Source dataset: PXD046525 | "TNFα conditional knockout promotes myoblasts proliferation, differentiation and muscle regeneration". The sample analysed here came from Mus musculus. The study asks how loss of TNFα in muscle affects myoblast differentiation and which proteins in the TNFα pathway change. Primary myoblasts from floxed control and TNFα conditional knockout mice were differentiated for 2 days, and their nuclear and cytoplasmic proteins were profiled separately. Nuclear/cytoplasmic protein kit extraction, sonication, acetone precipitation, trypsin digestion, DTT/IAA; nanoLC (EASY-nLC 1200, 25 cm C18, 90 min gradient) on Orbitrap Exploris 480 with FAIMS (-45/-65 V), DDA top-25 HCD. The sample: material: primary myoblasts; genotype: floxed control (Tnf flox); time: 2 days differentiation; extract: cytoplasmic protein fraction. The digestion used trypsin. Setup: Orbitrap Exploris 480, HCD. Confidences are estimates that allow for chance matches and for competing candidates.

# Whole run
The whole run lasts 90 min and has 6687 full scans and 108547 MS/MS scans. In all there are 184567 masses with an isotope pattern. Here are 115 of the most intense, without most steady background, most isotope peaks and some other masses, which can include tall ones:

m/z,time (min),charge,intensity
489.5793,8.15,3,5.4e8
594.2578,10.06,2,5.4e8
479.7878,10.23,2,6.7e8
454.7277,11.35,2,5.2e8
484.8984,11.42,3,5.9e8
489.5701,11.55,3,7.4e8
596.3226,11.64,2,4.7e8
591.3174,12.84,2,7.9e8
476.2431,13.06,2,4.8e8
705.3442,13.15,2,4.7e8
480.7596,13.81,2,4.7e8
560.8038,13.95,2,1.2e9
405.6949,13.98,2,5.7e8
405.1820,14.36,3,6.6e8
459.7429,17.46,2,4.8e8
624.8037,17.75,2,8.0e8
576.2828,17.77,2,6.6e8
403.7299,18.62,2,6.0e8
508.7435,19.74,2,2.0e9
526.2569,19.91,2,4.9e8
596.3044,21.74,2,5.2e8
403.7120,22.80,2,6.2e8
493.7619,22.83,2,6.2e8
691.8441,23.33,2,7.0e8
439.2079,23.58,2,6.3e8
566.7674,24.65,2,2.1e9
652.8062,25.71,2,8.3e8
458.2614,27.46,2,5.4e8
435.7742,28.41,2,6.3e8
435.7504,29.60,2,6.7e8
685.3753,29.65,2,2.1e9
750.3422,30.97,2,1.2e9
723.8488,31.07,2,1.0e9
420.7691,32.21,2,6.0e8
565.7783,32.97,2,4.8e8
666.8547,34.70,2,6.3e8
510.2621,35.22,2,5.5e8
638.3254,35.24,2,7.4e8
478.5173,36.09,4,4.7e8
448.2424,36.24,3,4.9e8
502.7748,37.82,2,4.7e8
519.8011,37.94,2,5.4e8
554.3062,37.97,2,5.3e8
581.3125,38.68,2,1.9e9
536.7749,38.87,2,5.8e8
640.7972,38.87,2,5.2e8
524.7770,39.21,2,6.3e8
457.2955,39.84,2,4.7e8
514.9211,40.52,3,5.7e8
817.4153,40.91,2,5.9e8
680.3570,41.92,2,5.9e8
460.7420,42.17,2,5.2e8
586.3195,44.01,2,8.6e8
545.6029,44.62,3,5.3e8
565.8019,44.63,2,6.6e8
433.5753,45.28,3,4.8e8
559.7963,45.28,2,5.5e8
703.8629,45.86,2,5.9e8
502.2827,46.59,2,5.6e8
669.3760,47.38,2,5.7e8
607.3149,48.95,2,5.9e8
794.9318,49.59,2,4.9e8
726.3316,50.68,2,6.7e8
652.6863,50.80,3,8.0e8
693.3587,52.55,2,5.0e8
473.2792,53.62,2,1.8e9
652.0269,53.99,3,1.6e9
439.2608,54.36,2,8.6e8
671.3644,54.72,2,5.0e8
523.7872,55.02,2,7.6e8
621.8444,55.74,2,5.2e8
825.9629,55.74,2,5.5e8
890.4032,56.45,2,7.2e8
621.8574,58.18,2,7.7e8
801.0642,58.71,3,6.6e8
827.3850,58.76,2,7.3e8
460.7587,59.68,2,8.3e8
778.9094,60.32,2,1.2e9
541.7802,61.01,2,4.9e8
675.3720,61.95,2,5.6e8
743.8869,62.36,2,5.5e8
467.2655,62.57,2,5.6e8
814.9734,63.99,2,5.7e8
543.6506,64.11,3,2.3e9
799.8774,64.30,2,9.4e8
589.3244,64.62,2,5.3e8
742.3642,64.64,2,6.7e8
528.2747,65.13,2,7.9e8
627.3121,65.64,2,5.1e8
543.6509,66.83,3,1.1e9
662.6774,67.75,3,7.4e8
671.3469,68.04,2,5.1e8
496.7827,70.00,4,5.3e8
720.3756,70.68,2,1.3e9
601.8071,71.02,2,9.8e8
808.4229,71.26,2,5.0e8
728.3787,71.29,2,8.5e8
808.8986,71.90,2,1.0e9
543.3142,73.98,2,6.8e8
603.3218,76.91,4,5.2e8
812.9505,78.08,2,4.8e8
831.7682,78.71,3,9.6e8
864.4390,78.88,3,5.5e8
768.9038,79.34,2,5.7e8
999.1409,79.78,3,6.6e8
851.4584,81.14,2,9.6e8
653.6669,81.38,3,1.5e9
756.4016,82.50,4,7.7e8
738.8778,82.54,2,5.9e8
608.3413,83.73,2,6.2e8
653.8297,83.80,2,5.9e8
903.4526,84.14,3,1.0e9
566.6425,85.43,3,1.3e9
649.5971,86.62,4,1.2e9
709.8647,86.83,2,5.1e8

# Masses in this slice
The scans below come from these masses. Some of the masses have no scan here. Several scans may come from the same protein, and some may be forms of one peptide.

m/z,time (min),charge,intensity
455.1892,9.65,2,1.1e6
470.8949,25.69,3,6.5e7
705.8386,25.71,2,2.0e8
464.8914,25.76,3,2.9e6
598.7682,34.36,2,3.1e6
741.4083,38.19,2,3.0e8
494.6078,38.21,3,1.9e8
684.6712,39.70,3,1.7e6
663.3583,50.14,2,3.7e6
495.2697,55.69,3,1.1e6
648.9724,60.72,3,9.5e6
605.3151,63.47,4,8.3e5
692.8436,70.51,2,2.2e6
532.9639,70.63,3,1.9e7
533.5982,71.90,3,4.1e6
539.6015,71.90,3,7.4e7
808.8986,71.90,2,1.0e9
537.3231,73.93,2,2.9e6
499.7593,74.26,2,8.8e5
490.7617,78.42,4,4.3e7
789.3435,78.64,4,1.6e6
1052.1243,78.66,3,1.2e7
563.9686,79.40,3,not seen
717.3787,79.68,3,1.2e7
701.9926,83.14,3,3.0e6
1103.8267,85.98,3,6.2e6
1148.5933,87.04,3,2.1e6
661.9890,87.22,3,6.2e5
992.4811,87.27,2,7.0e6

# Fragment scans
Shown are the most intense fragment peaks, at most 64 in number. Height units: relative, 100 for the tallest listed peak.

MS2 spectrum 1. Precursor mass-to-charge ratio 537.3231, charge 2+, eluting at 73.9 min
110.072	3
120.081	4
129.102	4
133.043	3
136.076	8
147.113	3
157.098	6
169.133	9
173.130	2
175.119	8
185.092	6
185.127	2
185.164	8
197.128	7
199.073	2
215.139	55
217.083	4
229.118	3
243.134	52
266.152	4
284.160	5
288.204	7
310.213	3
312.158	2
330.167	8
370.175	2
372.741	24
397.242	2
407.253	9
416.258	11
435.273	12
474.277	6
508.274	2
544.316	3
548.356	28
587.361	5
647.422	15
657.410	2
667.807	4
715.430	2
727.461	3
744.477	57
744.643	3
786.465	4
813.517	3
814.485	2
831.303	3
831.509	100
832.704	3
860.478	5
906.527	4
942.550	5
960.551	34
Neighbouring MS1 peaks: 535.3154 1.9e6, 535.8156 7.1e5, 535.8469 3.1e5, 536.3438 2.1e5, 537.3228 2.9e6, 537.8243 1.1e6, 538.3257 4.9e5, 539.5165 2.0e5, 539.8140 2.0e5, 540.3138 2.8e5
Annotated peaks: 831.51 = y(7), 744.48 = y(6), 215.14 = a(2), 243.13 = b(2), 960.55 = y(8), 548.36 = y(4), 372.74 = y(6)(2+), 647.42 = y(5), 435.27 = y(3), 416.26 = y(7)(2+), 407.25 = y(7)-H2O(2+), 169.13 = int(PV-CO), 330.17 = b(3), 175.12 = y(1), 197.13 = int(PV), 288.20 = y(2), 185.09 = int(SP), 157.10 = int(SP-CO), 284.16 = int(SPV), 120.08 = imm. F, 217.08 = int(ES), 266.15 = int(SPV-H2O), 310.21 = int(PVL), 397.24 = int(SPVL), 508.27 = b(5)-H2O, 814.49 = y(7)-NH3, 199.07 = int(ES-H2O), 312.16 = b(3)-H2O
Sequence: IESPVLFLR (prob. 99%)
From: Tubulin--tyrosine ligase-like protein 12 (Ttll12, Q3UDE2)

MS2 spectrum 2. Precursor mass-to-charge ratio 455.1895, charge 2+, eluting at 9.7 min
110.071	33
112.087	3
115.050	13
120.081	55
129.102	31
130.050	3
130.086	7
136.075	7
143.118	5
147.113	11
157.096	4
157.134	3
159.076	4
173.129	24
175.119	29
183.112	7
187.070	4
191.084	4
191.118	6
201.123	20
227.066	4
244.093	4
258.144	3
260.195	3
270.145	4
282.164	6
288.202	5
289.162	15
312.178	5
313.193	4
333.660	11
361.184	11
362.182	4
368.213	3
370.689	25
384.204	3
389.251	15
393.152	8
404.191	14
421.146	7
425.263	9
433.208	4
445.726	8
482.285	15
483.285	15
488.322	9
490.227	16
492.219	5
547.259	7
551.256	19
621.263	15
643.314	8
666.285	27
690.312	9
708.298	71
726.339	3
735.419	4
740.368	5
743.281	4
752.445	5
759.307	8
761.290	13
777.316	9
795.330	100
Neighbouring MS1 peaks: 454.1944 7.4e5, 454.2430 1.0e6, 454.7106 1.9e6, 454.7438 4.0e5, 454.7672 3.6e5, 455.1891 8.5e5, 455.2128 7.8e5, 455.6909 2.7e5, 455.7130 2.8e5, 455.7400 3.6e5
Annotated peaks: 795.33 = y(6), 120.08 = imm. F, 175.12 = y(1), 666.29 = y(5), 551.26 = y(4), 289.16 = y(2), 404.19 = y(3), 115.05 = b(2), 777.32 = y(6)-H2O, 244.09 = b(3), 112.09 = imm. R-NH3
Sequence: GGEDFDNR (prob. 99%)
From: Heat shock cognate 71 kDa protein (Hspa8, P63017) (or a close relative)

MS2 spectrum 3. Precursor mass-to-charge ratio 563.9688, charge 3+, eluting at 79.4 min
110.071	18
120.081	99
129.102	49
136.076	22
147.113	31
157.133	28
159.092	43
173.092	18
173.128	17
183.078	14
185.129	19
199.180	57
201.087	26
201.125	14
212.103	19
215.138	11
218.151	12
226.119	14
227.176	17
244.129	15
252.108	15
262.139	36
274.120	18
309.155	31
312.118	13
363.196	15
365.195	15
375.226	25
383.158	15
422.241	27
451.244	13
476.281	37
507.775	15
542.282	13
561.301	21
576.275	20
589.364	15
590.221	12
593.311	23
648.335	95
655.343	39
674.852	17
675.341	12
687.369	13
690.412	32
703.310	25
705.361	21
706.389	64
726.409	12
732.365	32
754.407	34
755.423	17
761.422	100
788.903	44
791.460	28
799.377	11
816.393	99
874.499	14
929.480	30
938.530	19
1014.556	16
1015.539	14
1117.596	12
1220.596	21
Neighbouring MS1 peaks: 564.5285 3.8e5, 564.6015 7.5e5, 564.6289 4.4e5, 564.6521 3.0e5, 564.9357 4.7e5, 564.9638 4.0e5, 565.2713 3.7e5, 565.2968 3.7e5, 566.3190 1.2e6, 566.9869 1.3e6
Annotated peaks: 761.42 = y(6), 816.39 = b(7), 648.34 = y(5), 199.18 = a(2), 129.10 = y(1)-H2O, 788.90 = y(13)(2+), 159.09 = imm. W, 262.14 = y(2), 732.37 = y(12)(2+), 147.11 = y(1), 929.48 = b(8), 375.23 = y(3), 1220.60 = y(10), 561.30 = y(4), 274.12 = int(SW), 173.13 = int(IS-CO), 227.18 = b(2), 674.85 = y(11)(2+), 244.13 = y(2)-H2O, 874.50 = y(7), 201.13 = int(IS), 1117.60 = y(9), 799.38 = b(7)-NH3
Sequence: ILDKCNEIISWLDK (prob. 99%)
From: Heat shock cognate 71 kDa protein (Hspa8, P63017)

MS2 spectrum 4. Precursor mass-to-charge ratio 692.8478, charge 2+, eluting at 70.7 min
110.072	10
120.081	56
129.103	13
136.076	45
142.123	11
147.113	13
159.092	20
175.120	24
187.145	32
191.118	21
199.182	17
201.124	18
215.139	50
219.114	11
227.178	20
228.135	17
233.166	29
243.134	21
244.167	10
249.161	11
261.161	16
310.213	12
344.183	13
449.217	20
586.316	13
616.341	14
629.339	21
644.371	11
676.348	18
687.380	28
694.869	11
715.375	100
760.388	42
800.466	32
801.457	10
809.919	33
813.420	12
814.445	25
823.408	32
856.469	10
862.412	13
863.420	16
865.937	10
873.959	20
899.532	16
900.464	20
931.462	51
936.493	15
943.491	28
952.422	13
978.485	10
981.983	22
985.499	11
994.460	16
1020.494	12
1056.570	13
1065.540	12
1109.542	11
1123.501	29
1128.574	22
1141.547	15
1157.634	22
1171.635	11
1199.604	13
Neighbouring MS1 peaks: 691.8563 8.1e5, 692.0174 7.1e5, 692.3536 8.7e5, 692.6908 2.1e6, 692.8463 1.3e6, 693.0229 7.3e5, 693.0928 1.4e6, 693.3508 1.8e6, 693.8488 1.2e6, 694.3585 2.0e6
Annotated peaks: 120.08 = imm. F, 823.41 = y(7), 191.12 = a(2), 449.22 = y(4), 676.35 = y(6), 201.12 = y(2)-NH3, 936.49 = b(8), 147.11 = y(1), 129.10 = y(1)-H2O, 1065.54 = y(9), 219.11 = b(2)
Sequence: AFTELFQVAC[+57.0215]AK (prob. 70%)
From: Tubulin--tyrosine ligase-like protein 12 (Ttll12, Q3UDE2), if the peptide is right

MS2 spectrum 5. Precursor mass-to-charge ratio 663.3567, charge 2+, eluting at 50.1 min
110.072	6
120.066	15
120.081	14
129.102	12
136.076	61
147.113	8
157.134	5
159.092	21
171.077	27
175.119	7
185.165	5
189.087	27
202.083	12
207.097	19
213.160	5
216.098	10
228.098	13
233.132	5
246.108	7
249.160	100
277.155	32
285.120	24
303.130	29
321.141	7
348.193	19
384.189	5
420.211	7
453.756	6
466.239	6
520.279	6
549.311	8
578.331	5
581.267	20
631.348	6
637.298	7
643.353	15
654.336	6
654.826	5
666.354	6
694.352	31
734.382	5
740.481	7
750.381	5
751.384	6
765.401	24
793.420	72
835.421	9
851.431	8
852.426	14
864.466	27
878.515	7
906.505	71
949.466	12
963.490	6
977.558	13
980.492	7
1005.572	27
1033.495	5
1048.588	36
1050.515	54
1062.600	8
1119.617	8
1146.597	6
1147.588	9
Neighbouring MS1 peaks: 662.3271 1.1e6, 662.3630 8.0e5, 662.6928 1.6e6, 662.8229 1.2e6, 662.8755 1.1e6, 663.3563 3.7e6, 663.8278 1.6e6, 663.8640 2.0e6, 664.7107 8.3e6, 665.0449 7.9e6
Annotated peaks: 793.42 = b(7), 906.51 = b(8), 694.35 = b(6), 303.13 = y(4)-H2O, 189.09 = y(2)-H2O, 1005.57 = b(9), 581.27 = b(5), 207.10 = y(2), 120.07 = y(1), 202.08 = int(GGS), 216.10 = b(2), 1119.62 = b(11), 1062.60 = b(10), 420.21 = y(5), 246.11 = y(3)-H2O, 321.14 = y(4), 878.52 = a(8), 110.07 = imm. H, 453.76 = b(8)(2+), 666.35 = a(6), 466.24 = b(4)
Sequence: SQIHDIVLVGGST (prob. 99%)
From: Heat shock cognate 71 kDa protein (Hspa8, P63017)

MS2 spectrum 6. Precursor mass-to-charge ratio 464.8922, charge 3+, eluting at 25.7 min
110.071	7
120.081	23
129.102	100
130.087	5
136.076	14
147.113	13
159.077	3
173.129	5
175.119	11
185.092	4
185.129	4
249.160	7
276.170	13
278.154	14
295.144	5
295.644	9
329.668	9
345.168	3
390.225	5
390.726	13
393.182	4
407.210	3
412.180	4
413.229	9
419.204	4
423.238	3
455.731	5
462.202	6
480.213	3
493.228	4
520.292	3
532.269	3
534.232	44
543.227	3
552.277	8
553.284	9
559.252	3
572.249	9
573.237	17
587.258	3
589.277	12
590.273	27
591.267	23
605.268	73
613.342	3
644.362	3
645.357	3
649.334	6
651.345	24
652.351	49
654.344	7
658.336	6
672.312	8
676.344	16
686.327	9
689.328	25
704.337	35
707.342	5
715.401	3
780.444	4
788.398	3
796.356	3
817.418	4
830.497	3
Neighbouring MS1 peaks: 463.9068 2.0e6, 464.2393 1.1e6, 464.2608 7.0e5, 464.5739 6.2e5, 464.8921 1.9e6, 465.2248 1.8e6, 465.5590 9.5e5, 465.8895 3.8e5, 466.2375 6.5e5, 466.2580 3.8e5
Annotated peaks: 129.10 = y(1)-H2O, 605.27 = b(5), 534.23 = b(4), 704.34 = b(6), 689.33 = y(6), 120.08 = imm. F, 573.24 = y(5)-NH3, 676.34 = a(6), 278.15 = y(2), 147.11 = y(1), 686.33 = b(6)-H2O, 572.25 = y(5)-H2O, 462.20 = y(4), 130.09 = y(1)-NH3, 419.20 = b(3), 393.18 = y(3), 412.18 = int(VQS[-18.0106]D), 345.17 = y(6)(2+), 788.40 = y(7), 587.26 = b(5)-H2O
Sequence: RFDDAVVQS[-18.0106]DMK (prob. 80%) / RFDDAVVQSD[-18.0106]MK (prob. 5%)
Positional isomers that this scan does not fully resolve.
From: Heat shock cognate 71 kDa protein (Hspa8, P63017)

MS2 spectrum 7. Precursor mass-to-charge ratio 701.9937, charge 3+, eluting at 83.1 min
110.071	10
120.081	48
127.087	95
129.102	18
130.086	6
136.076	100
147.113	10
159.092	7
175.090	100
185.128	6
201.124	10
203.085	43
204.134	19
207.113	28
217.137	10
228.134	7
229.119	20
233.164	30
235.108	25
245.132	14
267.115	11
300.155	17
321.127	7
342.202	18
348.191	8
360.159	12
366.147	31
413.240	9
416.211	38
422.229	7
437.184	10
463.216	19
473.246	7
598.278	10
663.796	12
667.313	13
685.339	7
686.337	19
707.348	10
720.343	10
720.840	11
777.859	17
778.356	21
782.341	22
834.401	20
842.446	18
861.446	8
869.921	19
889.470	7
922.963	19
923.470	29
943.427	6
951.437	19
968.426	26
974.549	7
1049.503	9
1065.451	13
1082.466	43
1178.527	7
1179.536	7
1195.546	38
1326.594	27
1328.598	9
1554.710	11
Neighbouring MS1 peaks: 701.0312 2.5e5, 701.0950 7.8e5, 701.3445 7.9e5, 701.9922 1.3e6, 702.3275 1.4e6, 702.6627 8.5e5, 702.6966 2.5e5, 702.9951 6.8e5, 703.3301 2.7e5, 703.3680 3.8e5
Annotated peaks: 175.09 = a(2), 136.08 = imm. Y, 203.09 = b(2), 1082.47 = y(9), 416.21 = y(4), 1195.55 = y(10), 366.15 = b(3), 207.11 = int(YA-CO), 1326.59 = y(11), 968.43 = y(8), 235.11 = int(YA), 782.34 = y(7), 778.36 = y(13)(2+)+i, 834.40 = y(14)(2+), 229.12 = int(ID), 204.13 = y(2), 869.92 = y(15)(2+), 951.44 = y(16)(2+), 463.22 = int(YAID), 129.10 = y(1)-H2O, 342.20 = int(IDL), 300.16 = int(AID), 777.86 = y(13)(2+), 245.13 = int(LM), 667.31 = y(6), 1065.45 = y(9)-NH3, 360.16 = int(DLM), 663.80 = y(11)(2+), 720.84 = y(12)(2+)+i, 1554.71 = y(13), 720.34 = y(12)(2+), 437.18 = b(4), 217.14 = int(LM-CO), 201.12 = int(ID-CO), 598.28 = y(10)(2+), 110.07 = imm. H, 147.11 = y(1), 413.24 = int(AIDL), 348.19 = int(YAI), 228.13 = int(LN), 1179.54 = y(10)-NH3+i, 473.25 = int(IDLM), 159.09 = imm. W, 1178.53 = y(10)-NH3, 185.13 = int(AI), 130.09 = y(1)-NH3
Sequence: AMYAIDLMLNWDNHPDGK (prob. 99%)
From: Tubulin--tyrosine ligase-like protein 12 (Ttll12, Q3UDE2)

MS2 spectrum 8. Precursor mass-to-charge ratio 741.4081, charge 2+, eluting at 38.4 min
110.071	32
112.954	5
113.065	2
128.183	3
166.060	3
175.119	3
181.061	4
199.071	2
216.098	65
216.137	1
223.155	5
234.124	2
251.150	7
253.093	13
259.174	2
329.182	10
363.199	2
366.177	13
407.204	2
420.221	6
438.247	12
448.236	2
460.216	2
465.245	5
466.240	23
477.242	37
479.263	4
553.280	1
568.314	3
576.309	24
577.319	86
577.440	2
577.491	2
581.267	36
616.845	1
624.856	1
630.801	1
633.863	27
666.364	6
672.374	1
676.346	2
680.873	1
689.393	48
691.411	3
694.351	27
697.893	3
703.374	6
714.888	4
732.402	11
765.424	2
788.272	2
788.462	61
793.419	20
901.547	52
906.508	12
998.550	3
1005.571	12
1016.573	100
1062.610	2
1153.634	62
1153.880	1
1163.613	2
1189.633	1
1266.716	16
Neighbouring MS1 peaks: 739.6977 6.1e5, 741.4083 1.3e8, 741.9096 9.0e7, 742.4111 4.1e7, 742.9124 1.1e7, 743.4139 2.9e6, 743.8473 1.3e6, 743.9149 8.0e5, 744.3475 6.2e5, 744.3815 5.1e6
Against scan 5, this peptide measures about 156.10 Da heavier. Recurring here: that scan's b(2), b(4), b(5), b(6), b(7), b(8) and b(9). Moved by the same mass: that scan's y(2) to 363.20 (y(3) here), y(4) to 477.24 (y(5) here), y(5) to 576.31 (y(6) here).
Annotated peaks: 1016.57 = y(10), 577.32 = y(11)(2+), 216.10 = b(2), 1153.63 = y(11), 788.46 = y(8), 901.55 = y(9), 689.39 = y(7), 477.24 = y(5), 581.27 = b(5), 110.07 = imm. H, 633.86 = y(12)(2+), 694.35 = b(6), 576.31 = y(6), 466.24 = b(4), 793.42 = b(7), 1266.72 = y(12), 253.09 = int(HD), 366.18 = int(IHD), 906.51 = b(8), 438.25 = a(4), 1005.57 = b(9), 732.40 = prec-H2O(2+), 329.18 = b(3), 251.15 = int(IH), 420.22 = y(4), 465.25 = int(HDIV), 223.16 = int(IH-CO), 479.26 = int(IHDI), 175.12 = y(1), 568.31 = y(11)-H2O(2+), 697.89 = y(13)(2+), 199.07 = b(2)-NH3, 460.22 = y(5)-NH3, 765.42 = a(7), 676.35 = b(6)-H2O, 363.20 = y(3), 624.86 = y(12)-H2O(2+), 672.37 = y(7)-NH3
Sequence: SQIHDIVLVGGSTR (prob. 99%)
From: Heat shock cognate 71 kDa protein (Hspa8, P63017)

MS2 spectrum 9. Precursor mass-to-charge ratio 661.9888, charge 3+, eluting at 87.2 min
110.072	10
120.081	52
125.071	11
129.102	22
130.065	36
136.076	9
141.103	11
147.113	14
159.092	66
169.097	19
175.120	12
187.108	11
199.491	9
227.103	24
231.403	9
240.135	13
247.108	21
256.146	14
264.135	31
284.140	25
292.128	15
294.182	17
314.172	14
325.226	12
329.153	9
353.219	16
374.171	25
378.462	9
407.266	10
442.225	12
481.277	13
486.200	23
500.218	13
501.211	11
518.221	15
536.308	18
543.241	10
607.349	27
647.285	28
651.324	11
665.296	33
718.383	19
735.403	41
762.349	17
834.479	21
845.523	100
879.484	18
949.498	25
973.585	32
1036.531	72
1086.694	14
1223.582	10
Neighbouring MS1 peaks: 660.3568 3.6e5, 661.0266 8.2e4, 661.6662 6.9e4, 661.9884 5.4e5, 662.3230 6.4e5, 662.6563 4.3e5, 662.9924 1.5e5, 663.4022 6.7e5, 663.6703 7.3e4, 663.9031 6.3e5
Annotated peaks: 1036.53 = y(9), 159.09 = imm. W, 120.08 = imm. F, 735.40 = y(6), 665.30 = b(5), 264.14 = a(2), 647.29 = b(5)-H2O, 607.35 = y(5), 949.50 = y(8), 374.17 = int(PEF), 284.14 = int(PW), 227.10 = int(PE), 486.20 = int(PWSD), 129.10 = y(1)-H2O, 834.48 = y(7), 718.38 = y(6)-NH3, 536.31 = y(4), 762.35 = b(6), 294.18 = y(2), 292.13 = b(2), 518.22 = b(4), 147.11 = y(1), 256.15 = int(PW-CO), 314.17 = int(AEI), 500.22 = b(4)-H2O, 651.32 = y(11)-H2O(2+), 407.27 = y(3), 136.08 = imm. Y
Sequence: QYPEFPWSDVQAEIFK (prob. 99%)
From: Tubulin--tyrosine ligase-like protein 12 (Ttll12, Q3UDE2)

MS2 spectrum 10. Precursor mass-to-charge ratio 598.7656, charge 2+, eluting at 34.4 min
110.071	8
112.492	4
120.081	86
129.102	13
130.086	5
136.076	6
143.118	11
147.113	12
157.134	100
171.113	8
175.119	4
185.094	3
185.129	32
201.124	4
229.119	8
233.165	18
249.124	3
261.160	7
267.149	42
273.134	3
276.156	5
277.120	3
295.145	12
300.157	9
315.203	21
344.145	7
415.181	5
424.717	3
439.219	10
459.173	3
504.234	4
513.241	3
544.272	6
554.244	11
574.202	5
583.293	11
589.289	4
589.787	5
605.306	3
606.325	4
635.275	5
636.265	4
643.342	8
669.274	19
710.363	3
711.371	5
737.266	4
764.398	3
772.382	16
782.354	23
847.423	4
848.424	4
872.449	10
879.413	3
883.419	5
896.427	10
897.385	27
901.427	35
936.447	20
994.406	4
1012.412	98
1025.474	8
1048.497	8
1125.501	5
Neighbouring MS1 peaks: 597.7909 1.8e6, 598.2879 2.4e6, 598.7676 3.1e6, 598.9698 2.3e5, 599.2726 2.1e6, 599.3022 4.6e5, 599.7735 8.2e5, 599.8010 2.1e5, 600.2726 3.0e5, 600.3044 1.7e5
Annotated peaks: 157.13 = a(2), 1012.41 = y(8), 185.13 = b(2), 897.39 = y(7), 782.35 = y(6), 669.27 = y(5), 129.10 = y(1)-H2O, 147.11 = y(1), 554.24 = y(4), 439.22 = y(3), 300.16 = b(3), 229.12 = int(LD), 344.15 = int(LDD), 136.08 = imm. Y, 1125.50 = y(9), 276.16 = y(2), 415.18 = b(4), 130.09 = y(1)-NH3, 994.41 = y(8)-H2O, 201.12 = int(LD-CO), 459.17 = int(DDLD)
Sequence: ALDDLDDYEK (prob. 90%)
From: Tubulin--tyrosine ligase-like protein 12 (Ttll12, Q3UDE2)

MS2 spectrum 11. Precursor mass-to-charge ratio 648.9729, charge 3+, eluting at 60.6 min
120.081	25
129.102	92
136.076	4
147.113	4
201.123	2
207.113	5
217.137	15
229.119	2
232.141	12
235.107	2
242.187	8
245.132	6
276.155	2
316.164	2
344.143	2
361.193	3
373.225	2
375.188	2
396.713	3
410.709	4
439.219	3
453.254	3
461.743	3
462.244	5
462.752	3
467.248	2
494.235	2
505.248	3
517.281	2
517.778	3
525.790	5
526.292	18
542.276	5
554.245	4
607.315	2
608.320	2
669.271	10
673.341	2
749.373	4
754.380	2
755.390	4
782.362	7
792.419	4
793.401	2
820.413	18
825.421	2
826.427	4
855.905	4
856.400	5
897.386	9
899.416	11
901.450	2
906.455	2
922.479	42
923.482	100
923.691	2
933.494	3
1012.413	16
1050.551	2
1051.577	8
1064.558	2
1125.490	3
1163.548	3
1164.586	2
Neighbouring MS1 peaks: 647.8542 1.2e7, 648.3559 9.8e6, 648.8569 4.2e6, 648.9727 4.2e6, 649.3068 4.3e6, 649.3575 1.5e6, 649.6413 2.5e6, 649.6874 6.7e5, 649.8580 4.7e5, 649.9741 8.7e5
Relative to scan 10, the neutral mass is about 748.38 Da heavier. The peaks in common include scan 10's y(2), y(3), y(4), y(5), y(6), y(7), y(8) and y(9). Shifted by that mass: scan 10's b(2) to 933.49 (b(8) here), b(4) to 1163.55 (b(10) here).
Annotated peaks: 129.10 = y(1)-H2O, 120.08 = imm. F, 820.41 = b(7), 1012.41 = y(8), 899.42 = y(15)(2+), 669.27 = y(5), 897.39 = y(7), 782.36 = y(6), 856.40 = y(14)(2+)+i, 207.11 = a(2), 410.71 = b(7)(2+), 855.91 = y(14)(2+), 147.11 = y(1), 792.42 = a(7), 554.25 = y(4), 749.37 = b(6), 136.08 = imm. Y, 1163.55 = b(10), 439.22 = y(3), 1125.49 = y(9), 505.25 = b(4), 933.49 = b(8), 467.25 = b(8)(2+), 276.16 = y(2), 344.14 = int(LDD), 316.16 = int(PFA), 375.19 = b(6)(2+), 235.11 = b(2)
Sequence: FSNRPFALDDLDDYEK (prob. 99%)
From: Tubulin--tyrosine ligase-like protein 12 (Ttll12, Q3UDE2)

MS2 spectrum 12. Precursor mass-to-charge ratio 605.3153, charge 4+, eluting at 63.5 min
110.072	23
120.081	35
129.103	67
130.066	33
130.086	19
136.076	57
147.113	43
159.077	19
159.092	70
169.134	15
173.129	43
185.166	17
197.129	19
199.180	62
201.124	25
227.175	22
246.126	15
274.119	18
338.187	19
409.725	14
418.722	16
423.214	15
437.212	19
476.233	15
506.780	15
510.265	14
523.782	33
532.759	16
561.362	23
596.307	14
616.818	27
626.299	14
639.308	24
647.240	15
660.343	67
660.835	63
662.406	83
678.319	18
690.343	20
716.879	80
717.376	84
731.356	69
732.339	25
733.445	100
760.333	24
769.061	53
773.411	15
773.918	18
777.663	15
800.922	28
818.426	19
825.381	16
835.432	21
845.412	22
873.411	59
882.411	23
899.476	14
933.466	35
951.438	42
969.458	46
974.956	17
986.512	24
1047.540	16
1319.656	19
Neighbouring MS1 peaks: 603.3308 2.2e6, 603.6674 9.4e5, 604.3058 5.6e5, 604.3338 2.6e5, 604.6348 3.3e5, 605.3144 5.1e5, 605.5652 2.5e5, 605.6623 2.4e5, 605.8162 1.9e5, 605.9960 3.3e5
Annotated peaks: 717.38 = y(12)(2+)+i, 716.88 = y(12)(2+), 159.09 = imm. W, 731.36 = y(18)(3+), 129.10 = y(1)-H2O, 660.34 = y(11)(2+), 199.18 = a(2), 873.41 = b(7), 769.06 = y(19)(3+), 969.46 = b(8)-NH3, 147.11 = y(1), 173.13 = int(IS-CO), 933.47 = y(8), 130.07 = y(2)-NH3(2+), 523.78 = y(9)(2+), 616.82 = y(10)(2+), 201.12 = int(IS), 986.51 = b(8), 227.18 = b(2), 690.34 = y(6), 437.21 = b(7)(2+), 818.43 = y(7), 1319.66 = y(11), 130.09 = y(1)-NH3, 773.92 = y(13)(2+)+i, 274.12 = int(SW), 974.96 = y(16)(2+), 773.41 = y(13)(2+), 246.13 = int(SW-CO), 409.73 = y(7)(2+)
Sequence: ILDKC[+57.0215]NEIISWLDKNQTAEK (prob. 99%)
From: Heat shock cognate 71 kDa protein (Hspa8, P63017)

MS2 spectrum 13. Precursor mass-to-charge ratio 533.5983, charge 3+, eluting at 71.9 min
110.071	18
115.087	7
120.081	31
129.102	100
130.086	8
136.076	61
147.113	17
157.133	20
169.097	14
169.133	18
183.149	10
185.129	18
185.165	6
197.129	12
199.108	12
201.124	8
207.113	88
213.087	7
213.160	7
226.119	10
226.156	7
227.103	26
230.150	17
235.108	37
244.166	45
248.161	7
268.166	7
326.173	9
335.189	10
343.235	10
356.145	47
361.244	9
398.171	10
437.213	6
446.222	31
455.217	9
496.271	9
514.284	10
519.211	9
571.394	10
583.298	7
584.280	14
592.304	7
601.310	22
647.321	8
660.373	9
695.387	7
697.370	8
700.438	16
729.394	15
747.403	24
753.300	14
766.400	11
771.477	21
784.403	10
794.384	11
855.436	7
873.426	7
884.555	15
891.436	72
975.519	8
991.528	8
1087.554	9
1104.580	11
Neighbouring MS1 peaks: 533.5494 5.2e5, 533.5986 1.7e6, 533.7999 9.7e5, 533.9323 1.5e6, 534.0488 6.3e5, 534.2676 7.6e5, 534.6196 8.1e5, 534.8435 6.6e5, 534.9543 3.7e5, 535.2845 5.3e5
Annotated peaks: no assignments
Sequence: none found

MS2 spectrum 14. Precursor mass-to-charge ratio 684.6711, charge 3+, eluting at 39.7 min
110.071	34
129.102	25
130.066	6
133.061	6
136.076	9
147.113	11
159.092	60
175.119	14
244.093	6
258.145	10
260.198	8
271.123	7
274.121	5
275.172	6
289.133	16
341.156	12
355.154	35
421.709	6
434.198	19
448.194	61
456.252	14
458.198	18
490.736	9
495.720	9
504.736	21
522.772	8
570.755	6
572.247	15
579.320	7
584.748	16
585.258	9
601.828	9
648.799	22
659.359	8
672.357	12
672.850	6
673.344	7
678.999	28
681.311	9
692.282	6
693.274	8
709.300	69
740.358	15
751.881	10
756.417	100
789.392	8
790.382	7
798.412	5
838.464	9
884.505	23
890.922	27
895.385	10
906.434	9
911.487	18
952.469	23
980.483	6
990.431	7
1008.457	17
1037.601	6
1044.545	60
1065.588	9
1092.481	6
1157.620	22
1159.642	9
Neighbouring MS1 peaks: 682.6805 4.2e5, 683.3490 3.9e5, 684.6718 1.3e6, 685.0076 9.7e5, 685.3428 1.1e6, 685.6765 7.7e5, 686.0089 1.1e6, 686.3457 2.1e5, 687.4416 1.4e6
Annotated peaks: 756.42 = y(6), 709.30 = b(6), 448.19 = b(7)(2+), 159.09 = imm. W, 1044.55 = y(8), 355.15 = b(6)(2+), 110.07 = imm. H, 679.00 = prec-NH3(3+), 884.51 = y(7), 1157.62 = y(9), 648.80 = b(10)(2+), 504.74 = b(8)(2+), 458.20 = b(4), 1008.46 = b(8), 584.75 = b(9)(2+), 289.13 = int(C[+57.0215]K), 572.25 = b(5), 175.12 = y(1), 456.25 = y(4)-NH3, 672.36 = y(10)(2+), 895.39 = b(7), 681.31 = a(6), 789.39 = y(12)-NH3(2+), 522.77 = y(8)(2+), 659.36 = y(5), 579.32 = y(9)(2+), 692.28 = b(6)-NH3, 274.12 = int(IC[+57.0215])
Sequence: RGEDNHWIC[+57.0215]KPWNLAR (prob. 99%)
From: Tubulin--tyrosine ligase-like protein 12 (Ttll12, Q3UDE2)

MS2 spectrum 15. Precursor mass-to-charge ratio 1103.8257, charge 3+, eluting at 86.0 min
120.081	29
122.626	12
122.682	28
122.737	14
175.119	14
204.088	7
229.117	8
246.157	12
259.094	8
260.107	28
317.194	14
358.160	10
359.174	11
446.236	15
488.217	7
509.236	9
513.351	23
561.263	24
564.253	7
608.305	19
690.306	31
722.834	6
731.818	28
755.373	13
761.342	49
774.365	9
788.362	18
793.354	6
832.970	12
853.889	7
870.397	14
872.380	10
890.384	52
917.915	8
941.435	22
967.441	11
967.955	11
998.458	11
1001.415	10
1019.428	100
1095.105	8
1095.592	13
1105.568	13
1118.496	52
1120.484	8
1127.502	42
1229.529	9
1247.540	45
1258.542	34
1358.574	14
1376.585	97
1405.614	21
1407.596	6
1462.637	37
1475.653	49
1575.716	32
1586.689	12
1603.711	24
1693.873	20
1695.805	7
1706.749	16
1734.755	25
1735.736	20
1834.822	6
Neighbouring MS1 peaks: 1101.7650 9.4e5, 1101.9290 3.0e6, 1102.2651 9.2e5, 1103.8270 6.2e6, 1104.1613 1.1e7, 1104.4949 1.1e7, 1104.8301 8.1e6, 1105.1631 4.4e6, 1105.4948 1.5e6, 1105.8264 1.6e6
Annotated peaks: 1019.43 = y(9), 1376.59 = y(12), 890.38 = y(8), 1118.50 = y(10), 761.34 = y(7), 1475.65 = y(13), 1247.54 = y(11), 1127.50 = b(10), 1462.64 = b(13), 1258.54 = b(11), 1575.72 = b(14), 690.31 = y(6), 120.08 = imm. F, 260.11 = int(MQ), 731.82 = b(13)(2+), 1734.76 = y(15), 1603.71 = y(14), 561.26 = y(5), 941.44 = b(8), 1405.61 = b(12), 608.31 = b(5), 788.36 = b(14)(2+), 1706.75 = b(15), 446.24 = y(4), 1358.57 = y(12)-H2O, 870.40 = b(7), 317.19 = y(3), 175.12 = y(1), 755.37 = b(6), 1586.69 = y(14)-NH3, 246.16 = y(2), 967.44 = b(17)(2+), 359.17 = int(MQV), 998.46 = b(9), 358.16 = int(VEE), 1001.42 = y(9)-H2O, 872.38 = y(8)-H2O, 509.24 = b(4), 1229.53 = y(11)-H2O, 917.92 = b(16)(2+), 229.12 = int(EV), 259.09 = int(EE), 564.25 = b(10)(2+), 853.89 = b(15)(2+), 488.22 = int(MQVE), 1834.82 = b(16), 793.35 = y(14)-H2O(2+)
Sequence: LEHEVFDAGEMFGIMQVEEVEEAEDEAAR (prob. 99%)
From: Tubulin--tyrosine ligase-like protein 12 (Ttll12, Q3UDE2)

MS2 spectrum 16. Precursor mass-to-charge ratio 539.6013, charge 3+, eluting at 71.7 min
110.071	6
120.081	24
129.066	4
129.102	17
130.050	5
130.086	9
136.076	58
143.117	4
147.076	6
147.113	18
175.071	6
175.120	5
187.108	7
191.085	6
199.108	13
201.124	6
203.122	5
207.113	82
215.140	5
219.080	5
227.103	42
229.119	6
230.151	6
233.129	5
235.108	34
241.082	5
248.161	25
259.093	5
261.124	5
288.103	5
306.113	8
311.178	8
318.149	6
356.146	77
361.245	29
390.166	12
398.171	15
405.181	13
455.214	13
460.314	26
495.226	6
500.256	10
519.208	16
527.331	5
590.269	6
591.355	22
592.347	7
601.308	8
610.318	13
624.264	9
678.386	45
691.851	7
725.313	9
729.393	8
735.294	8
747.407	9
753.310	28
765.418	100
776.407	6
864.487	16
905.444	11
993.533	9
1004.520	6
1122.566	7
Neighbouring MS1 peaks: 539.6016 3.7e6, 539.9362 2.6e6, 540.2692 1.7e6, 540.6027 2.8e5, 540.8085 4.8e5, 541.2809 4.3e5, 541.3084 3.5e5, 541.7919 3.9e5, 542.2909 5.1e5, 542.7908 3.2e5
Annotated peaks: 765.42 = y(7), 207.11 = a(2), 356.15 = int(PEE), 136.08 = imm. Y, 678.39 = y(6), 227.10 = int(PE), 235.11 = b(2), 361.25 = y(3), 753.31 = b(6), 460.31 = y(4), 248.16 = y(2), 120.08 = imm. F, 591.36 = y(5), 147.11 = y(1), 129.10 = y(1)-H2O, 519.21 = int(YPEE), 864.49 = y(8), 398.17 = b(3), 199.11 = int(PE-CO), 405.18 = int(VSSM), 610.32 = y(11)(2+), 455.21 = int(PEEV), 390.17 = int(YPE), 747.41 = y(7)-H2O, 130.09 = y(1)-NH3, 725.31 = a(6), 624.26 = b(5), 993.53 = y(9), 735.29 = b(6)-H2O, 601.31 = y(11)-H2O(2+), 306.11 = int(SSM), 1122.57 = y(10), 691.85 = y(12)(2+), 187.11 = int(VS), 230.15 = y(2)-H2O, 229.12 = int(EV), 147.08 = int(SS-CO), 318.15 = int(SMV), 495.23 = b(4), 175.07 = int(SS), 191.09 = int(SM-CO), 201.12 = int(EV-CO), 261.12 = int(YP), 215.14 = int(LT), 241.08 = int(EE-H2O), 288.10 = int(SSM-H2O), 219.08 = int(SM), 259.09 = int(EE), 233.13 = int(YP-CO)
Sequence: SFYPEEVSSMVLTK (prob. 99%)
From: Heat shock cognate 71 kDa protein (Hspa8, P63017)

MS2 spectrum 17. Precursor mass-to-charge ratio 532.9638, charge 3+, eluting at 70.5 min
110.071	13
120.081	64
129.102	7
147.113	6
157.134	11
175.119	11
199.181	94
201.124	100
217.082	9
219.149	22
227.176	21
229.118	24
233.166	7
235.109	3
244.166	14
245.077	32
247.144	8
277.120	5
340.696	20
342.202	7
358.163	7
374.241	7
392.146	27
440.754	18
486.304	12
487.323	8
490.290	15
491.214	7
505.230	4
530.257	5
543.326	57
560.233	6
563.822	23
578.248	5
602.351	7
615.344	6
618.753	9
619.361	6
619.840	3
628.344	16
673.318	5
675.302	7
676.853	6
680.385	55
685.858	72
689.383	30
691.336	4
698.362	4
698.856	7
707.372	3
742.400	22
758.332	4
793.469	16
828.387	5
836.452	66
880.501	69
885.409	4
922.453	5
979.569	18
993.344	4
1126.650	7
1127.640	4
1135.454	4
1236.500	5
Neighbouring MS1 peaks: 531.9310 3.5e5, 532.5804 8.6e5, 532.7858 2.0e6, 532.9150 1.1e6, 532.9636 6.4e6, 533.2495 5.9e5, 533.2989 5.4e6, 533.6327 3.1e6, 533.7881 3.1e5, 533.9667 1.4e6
Annotated peaks: 201.12 = int(SL), 199.18 = a(2), 685.86 = y(12)(2+), 880.50 = y(8), 120.08 = imm. F, 543.33 = y(5), 680.39 = y(6), 245.08 = int(DE), 392.15 = int(DEF), 229.12 = int(LD), 563.82 = y(10)(2+), 742.40 = y(13)(2+), 219.15 = int(FV-CO), 227.18 = b(2), 340.70 = y(6)(2+), 440.75 = y(8)(2+), 979.57 = y(9), 628.34 = y(11)(2+), 793.47 = y(7), 490.29 = y(9)(2+), 110.07 = imm. H, 486.30 = y(4), 175.12 = y(1), 217.08 = int(DE-CO), 247.14 = int(FV), 358.16 = int(LDE), 342.20 = b(3), 491.21 = int(DEFV), 676.85 = y(12)-H2O(2+), 277.12 = int(EF), 505.23 = int(LDEF)
Sequence: LLDEFVSLHGPTLR (prob. 99%)
From: Tubulin--tyrosine ligase-like protein 12 (Ttll12, Q3UDE2)

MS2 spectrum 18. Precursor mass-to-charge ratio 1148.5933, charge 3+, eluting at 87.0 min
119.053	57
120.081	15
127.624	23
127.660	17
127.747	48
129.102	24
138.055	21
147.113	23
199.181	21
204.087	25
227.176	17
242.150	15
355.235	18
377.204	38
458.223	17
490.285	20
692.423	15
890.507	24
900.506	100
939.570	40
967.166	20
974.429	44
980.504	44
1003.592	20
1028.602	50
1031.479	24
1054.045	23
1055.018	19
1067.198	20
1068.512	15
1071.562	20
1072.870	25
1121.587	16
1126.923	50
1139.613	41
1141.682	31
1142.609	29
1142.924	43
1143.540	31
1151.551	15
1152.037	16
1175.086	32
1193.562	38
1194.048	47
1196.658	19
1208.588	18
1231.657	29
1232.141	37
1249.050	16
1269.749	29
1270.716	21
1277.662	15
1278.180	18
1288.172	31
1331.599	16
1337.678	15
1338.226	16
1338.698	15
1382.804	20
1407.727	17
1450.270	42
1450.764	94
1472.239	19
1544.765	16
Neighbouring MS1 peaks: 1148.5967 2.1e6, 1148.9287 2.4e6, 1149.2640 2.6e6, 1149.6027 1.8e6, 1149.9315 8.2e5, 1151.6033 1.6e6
Annotated peaks: 900.51 = y(8), 1028.60 = y(9), 1126.92 = prec-CH4SO(3+), 974.43 = b(15)(2+), 1139.61 = y(19)(2+), 377.20 = y(3), 1141.68 = y(10), 1269.75 = y(11), 1072.87 = y(26)(3+), 129.10 = y(1)-H2O, 147.11 = y(1), 199.18 = a(2), 490.29 = y(4), 355.24 = b(3), 227.18 = b(2), 1544.77 = y(25)(2+), 1151.55 = b(18)(2+)
Sequence: ILQM[+15.9949]EEEYIHQLC[+57.0215]EDIIQLKPDVVITEK at M+1 (prob. 90%)
From: T-complex protein 1 subunit gamma (Cct3, P80318)

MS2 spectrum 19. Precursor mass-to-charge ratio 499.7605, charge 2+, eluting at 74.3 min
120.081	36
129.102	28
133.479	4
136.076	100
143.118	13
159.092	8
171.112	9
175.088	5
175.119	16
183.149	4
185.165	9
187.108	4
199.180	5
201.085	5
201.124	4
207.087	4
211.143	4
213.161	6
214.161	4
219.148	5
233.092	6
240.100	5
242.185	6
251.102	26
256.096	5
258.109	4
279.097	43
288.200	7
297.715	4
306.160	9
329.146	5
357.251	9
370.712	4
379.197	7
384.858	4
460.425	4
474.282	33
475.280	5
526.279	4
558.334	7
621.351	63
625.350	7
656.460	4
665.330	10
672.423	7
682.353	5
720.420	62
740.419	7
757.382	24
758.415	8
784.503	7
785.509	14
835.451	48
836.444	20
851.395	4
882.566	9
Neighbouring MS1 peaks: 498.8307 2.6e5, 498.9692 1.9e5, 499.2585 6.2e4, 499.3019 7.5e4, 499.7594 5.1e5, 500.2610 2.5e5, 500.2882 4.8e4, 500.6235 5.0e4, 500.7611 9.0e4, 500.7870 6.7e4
Annotated peaks: 136.08 = imm. Y, 621.35 = y(4), 720.42 = y(5), 835.45 = y(6), 279.10 = b(2), 120.08 = imm. F, 474.28 = y(3), 251.10 = a(2), 175.12 = y(1), 159.09 = imm. W, 288.20 = y(2)
Sequence: YDVFWLR (prob. 99%)
From: Tubulin--tyrosine ligase-like protein 12 (Ttll12, Q3UDE2)

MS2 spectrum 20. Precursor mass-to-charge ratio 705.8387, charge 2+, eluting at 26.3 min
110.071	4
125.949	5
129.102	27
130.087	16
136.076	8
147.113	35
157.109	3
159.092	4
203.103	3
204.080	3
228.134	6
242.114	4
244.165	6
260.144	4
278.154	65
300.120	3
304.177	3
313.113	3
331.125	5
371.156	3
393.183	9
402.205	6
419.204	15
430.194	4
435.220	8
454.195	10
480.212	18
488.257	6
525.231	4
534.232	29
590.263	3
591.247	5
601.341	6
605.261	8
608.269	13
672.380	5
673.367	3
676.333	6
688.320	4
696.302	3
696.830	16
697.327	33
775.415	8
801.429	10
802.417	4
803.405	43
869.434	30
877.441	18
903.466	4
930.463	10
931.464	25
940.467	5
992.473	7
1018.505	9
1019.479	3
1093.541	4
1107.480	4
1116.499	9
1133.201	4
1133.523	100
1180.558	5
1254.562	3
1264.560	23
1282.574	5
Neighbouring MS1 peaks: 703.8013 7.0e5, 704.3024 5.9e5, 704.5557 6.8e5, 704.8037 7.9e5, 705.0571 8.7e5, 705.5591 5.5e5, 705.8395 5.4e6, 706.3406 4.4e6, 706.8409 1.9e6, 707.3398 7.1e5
Annotated peaks: 1133.52 = b(10), 278.15 = y(2), 803.41 = b(7), 147.11 = y(1), 697.33 = prec-NH3(2+), 534.23 = b(4), 129.10 = y(1)-H2O, 931.46 = b(8), 1264.56 = b(11), 480.21 = y(4), 877.44 = y(8), 696.83 = prec-H2O(2+), 130.09 = y(1)-NH3, 419.20 = b(3), 608.27 = y(5), 393.18 = y(3), 1018.51 = b(9), 1116.50 = b(10)-NH3, 605.26 = b(5), 775.42 = a(7), 992.47 = y(9), 402.21 = b(7)(2+), 228.13 = int(VQ), 591.25 = y(5)-NH3, 331.13 = int(QSD), 903.47 = a(8), 260.14 = y(2)-H2O, 430.19 = int(VQSD), 590.26 = y(5)-H2O, 313.11 = int(QSD-H2O), 1254.56 = y(11), 304.18 = b(2)
Sequence: RFDDAVVQSDMK (prob. 99%)
From: Heat shock cognate 71 kDa protein (Hspa8, P63017)

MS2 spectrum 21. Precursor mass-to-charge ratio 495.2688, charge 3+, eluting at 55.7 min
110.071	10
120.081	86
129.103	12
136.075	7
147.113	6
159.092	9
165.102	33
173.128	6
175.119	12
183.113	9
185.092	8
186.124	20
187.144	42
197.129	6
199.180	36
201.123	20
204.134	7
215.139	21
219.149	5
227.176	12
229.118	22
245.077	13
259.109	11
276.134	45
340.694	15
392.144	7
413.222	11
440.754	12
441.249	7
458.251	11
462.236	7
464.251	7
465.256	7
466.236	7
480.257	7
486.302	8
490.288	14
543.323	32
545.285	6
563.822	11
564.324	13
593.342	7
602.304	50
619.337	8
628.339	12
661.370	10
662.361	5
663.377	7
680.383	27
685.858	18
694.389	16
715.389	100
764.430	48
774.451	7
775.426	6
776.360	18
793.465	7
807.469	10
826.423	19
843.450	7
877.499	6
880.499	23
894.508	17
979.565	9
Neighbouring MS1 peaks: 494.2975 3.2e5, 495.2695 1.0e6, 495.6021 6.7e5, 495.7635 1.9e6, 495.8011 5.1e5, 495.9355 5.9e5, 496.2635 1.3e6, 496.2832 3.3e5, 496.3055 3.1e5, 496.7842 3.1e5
Against scan 17, this peptide measures about 113.08 Da lighter. The peaks in common include scan 17's y(7), y(8), y(8)(2+), y(9), y(9)(2+), y(10)(2+), y(11)(2+) and y(12)(2+). Shifted by that mass: that scan's b(3) to 229.12 (b(2) here).
Annotated peaks: 120.08 = imm. F, 543.32 = y(5), 680.38 = y(6), 880.50 = y(8), 229.12 = b(2), 201.12 = a(2), 186.12 = y(3)-H2O(2+), 685.86 = y(12)(2+), 340.69 = y(6)(2+), 490.29 = y(9)(2+), 564.32 = y(10)(2+)+i, 628.34 = y(11)(2+), 440.75 = y(8)(2+), 175.12 = y(1), 563.82 = y(10)(2+), 110.07 = imm. H, 979.57 = y(9), 619.34 = y(11)-H2O(2+), 486.30 = y(4), 793.47 = y(7), 392.14 = int(DEF), 462.24 = b(8)-H2O(2+)
Sequence: LDEFVSLHGPTLR (prob. 99%)
From: Tubulin--tyrosine ligase-like protein 12 (Ttll12, Q3UDE2)

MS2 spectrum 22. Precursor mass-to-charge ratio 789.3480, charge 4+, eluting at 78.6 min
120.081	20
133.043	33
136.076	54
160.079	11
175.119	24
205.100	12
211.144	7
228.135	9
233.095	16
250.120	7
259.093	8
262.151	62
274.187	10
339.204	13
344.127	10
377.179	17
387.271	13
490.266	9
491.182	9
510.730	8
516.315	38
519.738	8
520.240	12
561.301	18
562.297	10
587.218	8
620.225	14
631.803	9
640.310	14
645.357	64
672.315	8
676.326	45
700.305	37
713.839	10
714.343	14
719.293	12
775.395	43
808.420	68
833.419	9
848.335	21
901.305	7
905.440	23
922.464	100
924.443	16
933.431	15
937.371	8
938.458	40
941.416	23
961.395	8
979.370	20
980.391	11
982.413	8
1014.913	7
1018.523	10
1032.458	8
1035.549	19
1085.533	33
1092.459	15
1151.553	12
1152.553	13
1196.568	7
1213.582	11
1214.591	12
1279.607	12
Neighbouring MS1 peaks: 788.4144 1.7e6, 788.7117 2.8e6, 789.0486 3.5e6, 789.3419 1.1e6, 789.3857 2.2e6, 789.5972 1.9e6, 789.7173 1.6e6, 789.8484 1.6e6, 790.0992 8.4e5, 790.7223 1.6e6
Annotated peaks: 922.46 = y(7), 808.42 = y(6), 645.36 = y(5), 136.08 = imm. Y, 516.32 = y(4), 133.04 = imm. C(cam), 175.12 = y(1), 905.44 = y(7)-NH3, 848.34 = b(7), 979.37 = b(8), 1035.55 = y(8), 233.10 = b(2), 1092.46 = b(9), 620.23 = b(5), 387.27 = y(3), 205.10 = a(2), 520.24 = int(INYE), 719.29 = b(6), 344.13 = b(3)-H2O, 274.19 = y(2), 1018.52 = y(8)-NH3, 228.14 = int(IN), 491.18 = b(4), 259.09 = int(EE)
Sequence: MTEEEVEMLVAGHEDSN[+0.9840]GC[+57.0215]INYEELVR (prob. 85%)
From: a variant or close relative of Myosin light polypeptide 6 (Myl6, Q60605)

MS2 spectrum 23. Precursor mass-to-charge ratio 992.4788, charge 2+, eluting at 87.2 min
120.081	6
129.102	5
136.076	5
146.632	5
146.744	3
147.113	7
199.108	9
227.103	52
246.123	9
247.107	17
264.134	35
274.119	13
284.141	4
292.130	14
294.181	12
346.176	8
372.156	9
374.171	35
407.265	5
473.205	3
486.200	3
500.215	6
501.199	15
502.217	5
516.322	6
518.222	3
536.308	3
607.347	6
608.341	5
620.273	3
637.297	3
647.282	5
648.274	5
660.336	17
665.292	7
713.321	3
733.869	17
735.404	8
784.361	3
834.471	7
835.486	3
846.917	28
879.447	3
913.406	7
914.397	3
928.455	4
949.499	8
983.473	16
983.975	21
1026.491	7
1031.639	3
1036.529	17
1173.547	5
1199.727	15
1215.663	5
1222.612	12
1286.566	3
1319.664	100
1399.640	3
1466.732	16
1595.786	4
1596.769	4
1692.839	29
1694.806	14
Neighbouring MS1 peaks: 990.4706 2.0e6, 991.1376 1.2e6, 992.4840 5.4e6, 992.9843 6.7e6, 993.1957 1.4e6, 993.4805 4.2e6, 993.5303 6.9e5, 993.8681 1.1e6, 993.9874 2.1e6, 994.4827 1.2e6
Same neutral mass as scan 9, at another charge and at about the same time. Recurring here: that scan's y(2), y(3), y(4), y(5), y(6), y(7), y(8) and y(9).
Annotated peaks: 1319.66 = y(11), 227.10 = int(PE), 264.13 = a(2), 374.17 = int(PEF), 1692.84 = y(14), 846.92 = y(14)(2+), 983.98 = prec-H2O(2+)+i, 733.87 = y(12)(2+), 660.34 = y(11)(2+), 1036.53 = y(9), 983.47 = prec-H2O(2+), 1466.73 = y(12), 501.20 = b(4)-NH3, 292.13 = b(2), 274.12 = b(2)-H2O, 294.18 = y(2), 1222.61 = y(10), 372.16 = b(3)-NH3, 199.11 = int(PE-CO), 735.40 = y(6), 949.50 = y(8), 147.11 = y(1), 834.47 = y(7), 665.29 = b(5), 120.08 = imm. F, 500.22 = b(4)-H2O, 607.35 = y(5), 647.28 = b(5)-H2O, 129.10 = y(1)-H2O, 407.27 = y(3), 136.08 = imm. Y, 928.46 = y(15)(2+), 1595.79 = y(13), 284.14 = int(PW), 637.30 = a(5), 518.22 = b(4), 713.32 = int(PWSDVQ), 536.31 = y(4), 486.20 = int(PWSD)
Sequence: QYPEFPWSDVQAEIFK (prob. 99%)
From: Tubulin--tyrosine ligase-like protein 12 (Ttll12, Q3UDE2)

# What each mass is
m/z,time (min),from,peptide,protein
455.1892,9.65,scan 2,GGEDFDNR,Hspa8 (or a close relative)
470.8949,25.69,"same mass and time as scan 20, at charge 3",RFDDAVVQSDMK,Hspa8
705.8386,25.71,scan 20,RFDDAVVQSDMK,Hspa8
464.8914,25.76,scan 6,RFDDAVVQS[-18.0106]DMK (site uncertain),Hspa8
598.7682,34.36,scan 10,ALDDLDDYEK,Ttll12
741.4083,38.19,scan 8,SQIHDIVLVGGSTR,Hspa8
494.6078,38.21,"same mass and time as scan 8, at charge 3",SQIHDIVLVGGSTR,Hspa8
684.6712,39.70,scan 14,RGEDNHWIC[+57.0215]KPWNLAR,Ttll12
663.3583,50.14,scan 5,SQIHDIVLVGGST,Hspa8
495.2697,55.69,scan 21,LDEFVSLHGPTLR,Ttll12
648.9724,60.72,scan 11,FSNRPFALDDLDDYEK,Ttll12
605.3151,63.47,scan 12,ILDKC[+57.0215]NEIISWLDKNQTAEK,Hspa8
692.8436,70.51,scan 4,AFTELFQVAC[+57.0215]AK (uncertain),"Ttll12, if the peptide is right"
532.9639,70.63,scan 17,LLDEFVSLHGPTLR,Ttll12
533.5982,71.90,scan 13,unlabelled,-
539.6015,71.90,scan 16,SFYPEEVSSMVLTK,Hspa8
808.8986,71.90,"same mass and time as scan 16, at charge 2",SFYPEEVSSMVLTK,Hspa8
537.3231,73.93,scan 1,IESPVLFLR,Ttll12
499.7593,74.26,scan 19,YDVFWLR,Ttll12
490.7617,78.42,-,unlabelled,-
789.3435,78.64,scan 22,MTEEEVEMLVAGHEDSN[+0.9840]GC[+57.0215]INYEELVR,a variant or close relative of Myl6
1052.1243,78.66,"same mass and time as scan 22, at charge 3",MTEEEVEMLVAGHEDSN[+0.9840]GC[+57.0215]INYEELVR,a variant or close relative of Myl6
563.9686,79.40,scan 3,ILDKCNEIISWLDK,Hspa8
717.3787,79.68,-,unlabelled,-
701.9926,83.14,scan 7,AMYAIDLMLNWDNHPDGK,Ttll12
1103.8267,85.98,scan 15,LEHEVFDAGEMFGIMQVEEVEEAEDEAAR,Ttll12
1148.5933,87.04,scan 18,ILQM[+15.9949]EEEYIHQLC[+57.0215]EDIIQLKPDVVITEK at M+1,Cct3
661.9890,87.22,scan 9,QYPEFPWSDVQAEIFK,Ttll12
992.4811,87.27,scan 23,QYPEFPWSDVQAEIFK,Ttll12

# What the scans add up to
- Scans 1, 7, 9, 10, 11, 14, 15, 17, 19, 21 and 23: 10 peptides of Tubulin--tyrosine ligase-like protein 12 (Ttll12, Q3UDE2). These scans cover residues 22-35, 51-79, 405-420, 448-456, 483-505, 533-548 and 574-591 of its 639 residues. Scan 4 may belong here too.
- Scans 2, 3, 5, 6, 8, 12, 16 and 20: 7 peptides of Heat shock cognate 71 kDa protein (Hspa8, P63017). These scans cover residues 77-88, 113-126, 229-236, 329-342 and 570-589 of its 646 residues. 1 of the peptides could also come from a close relative.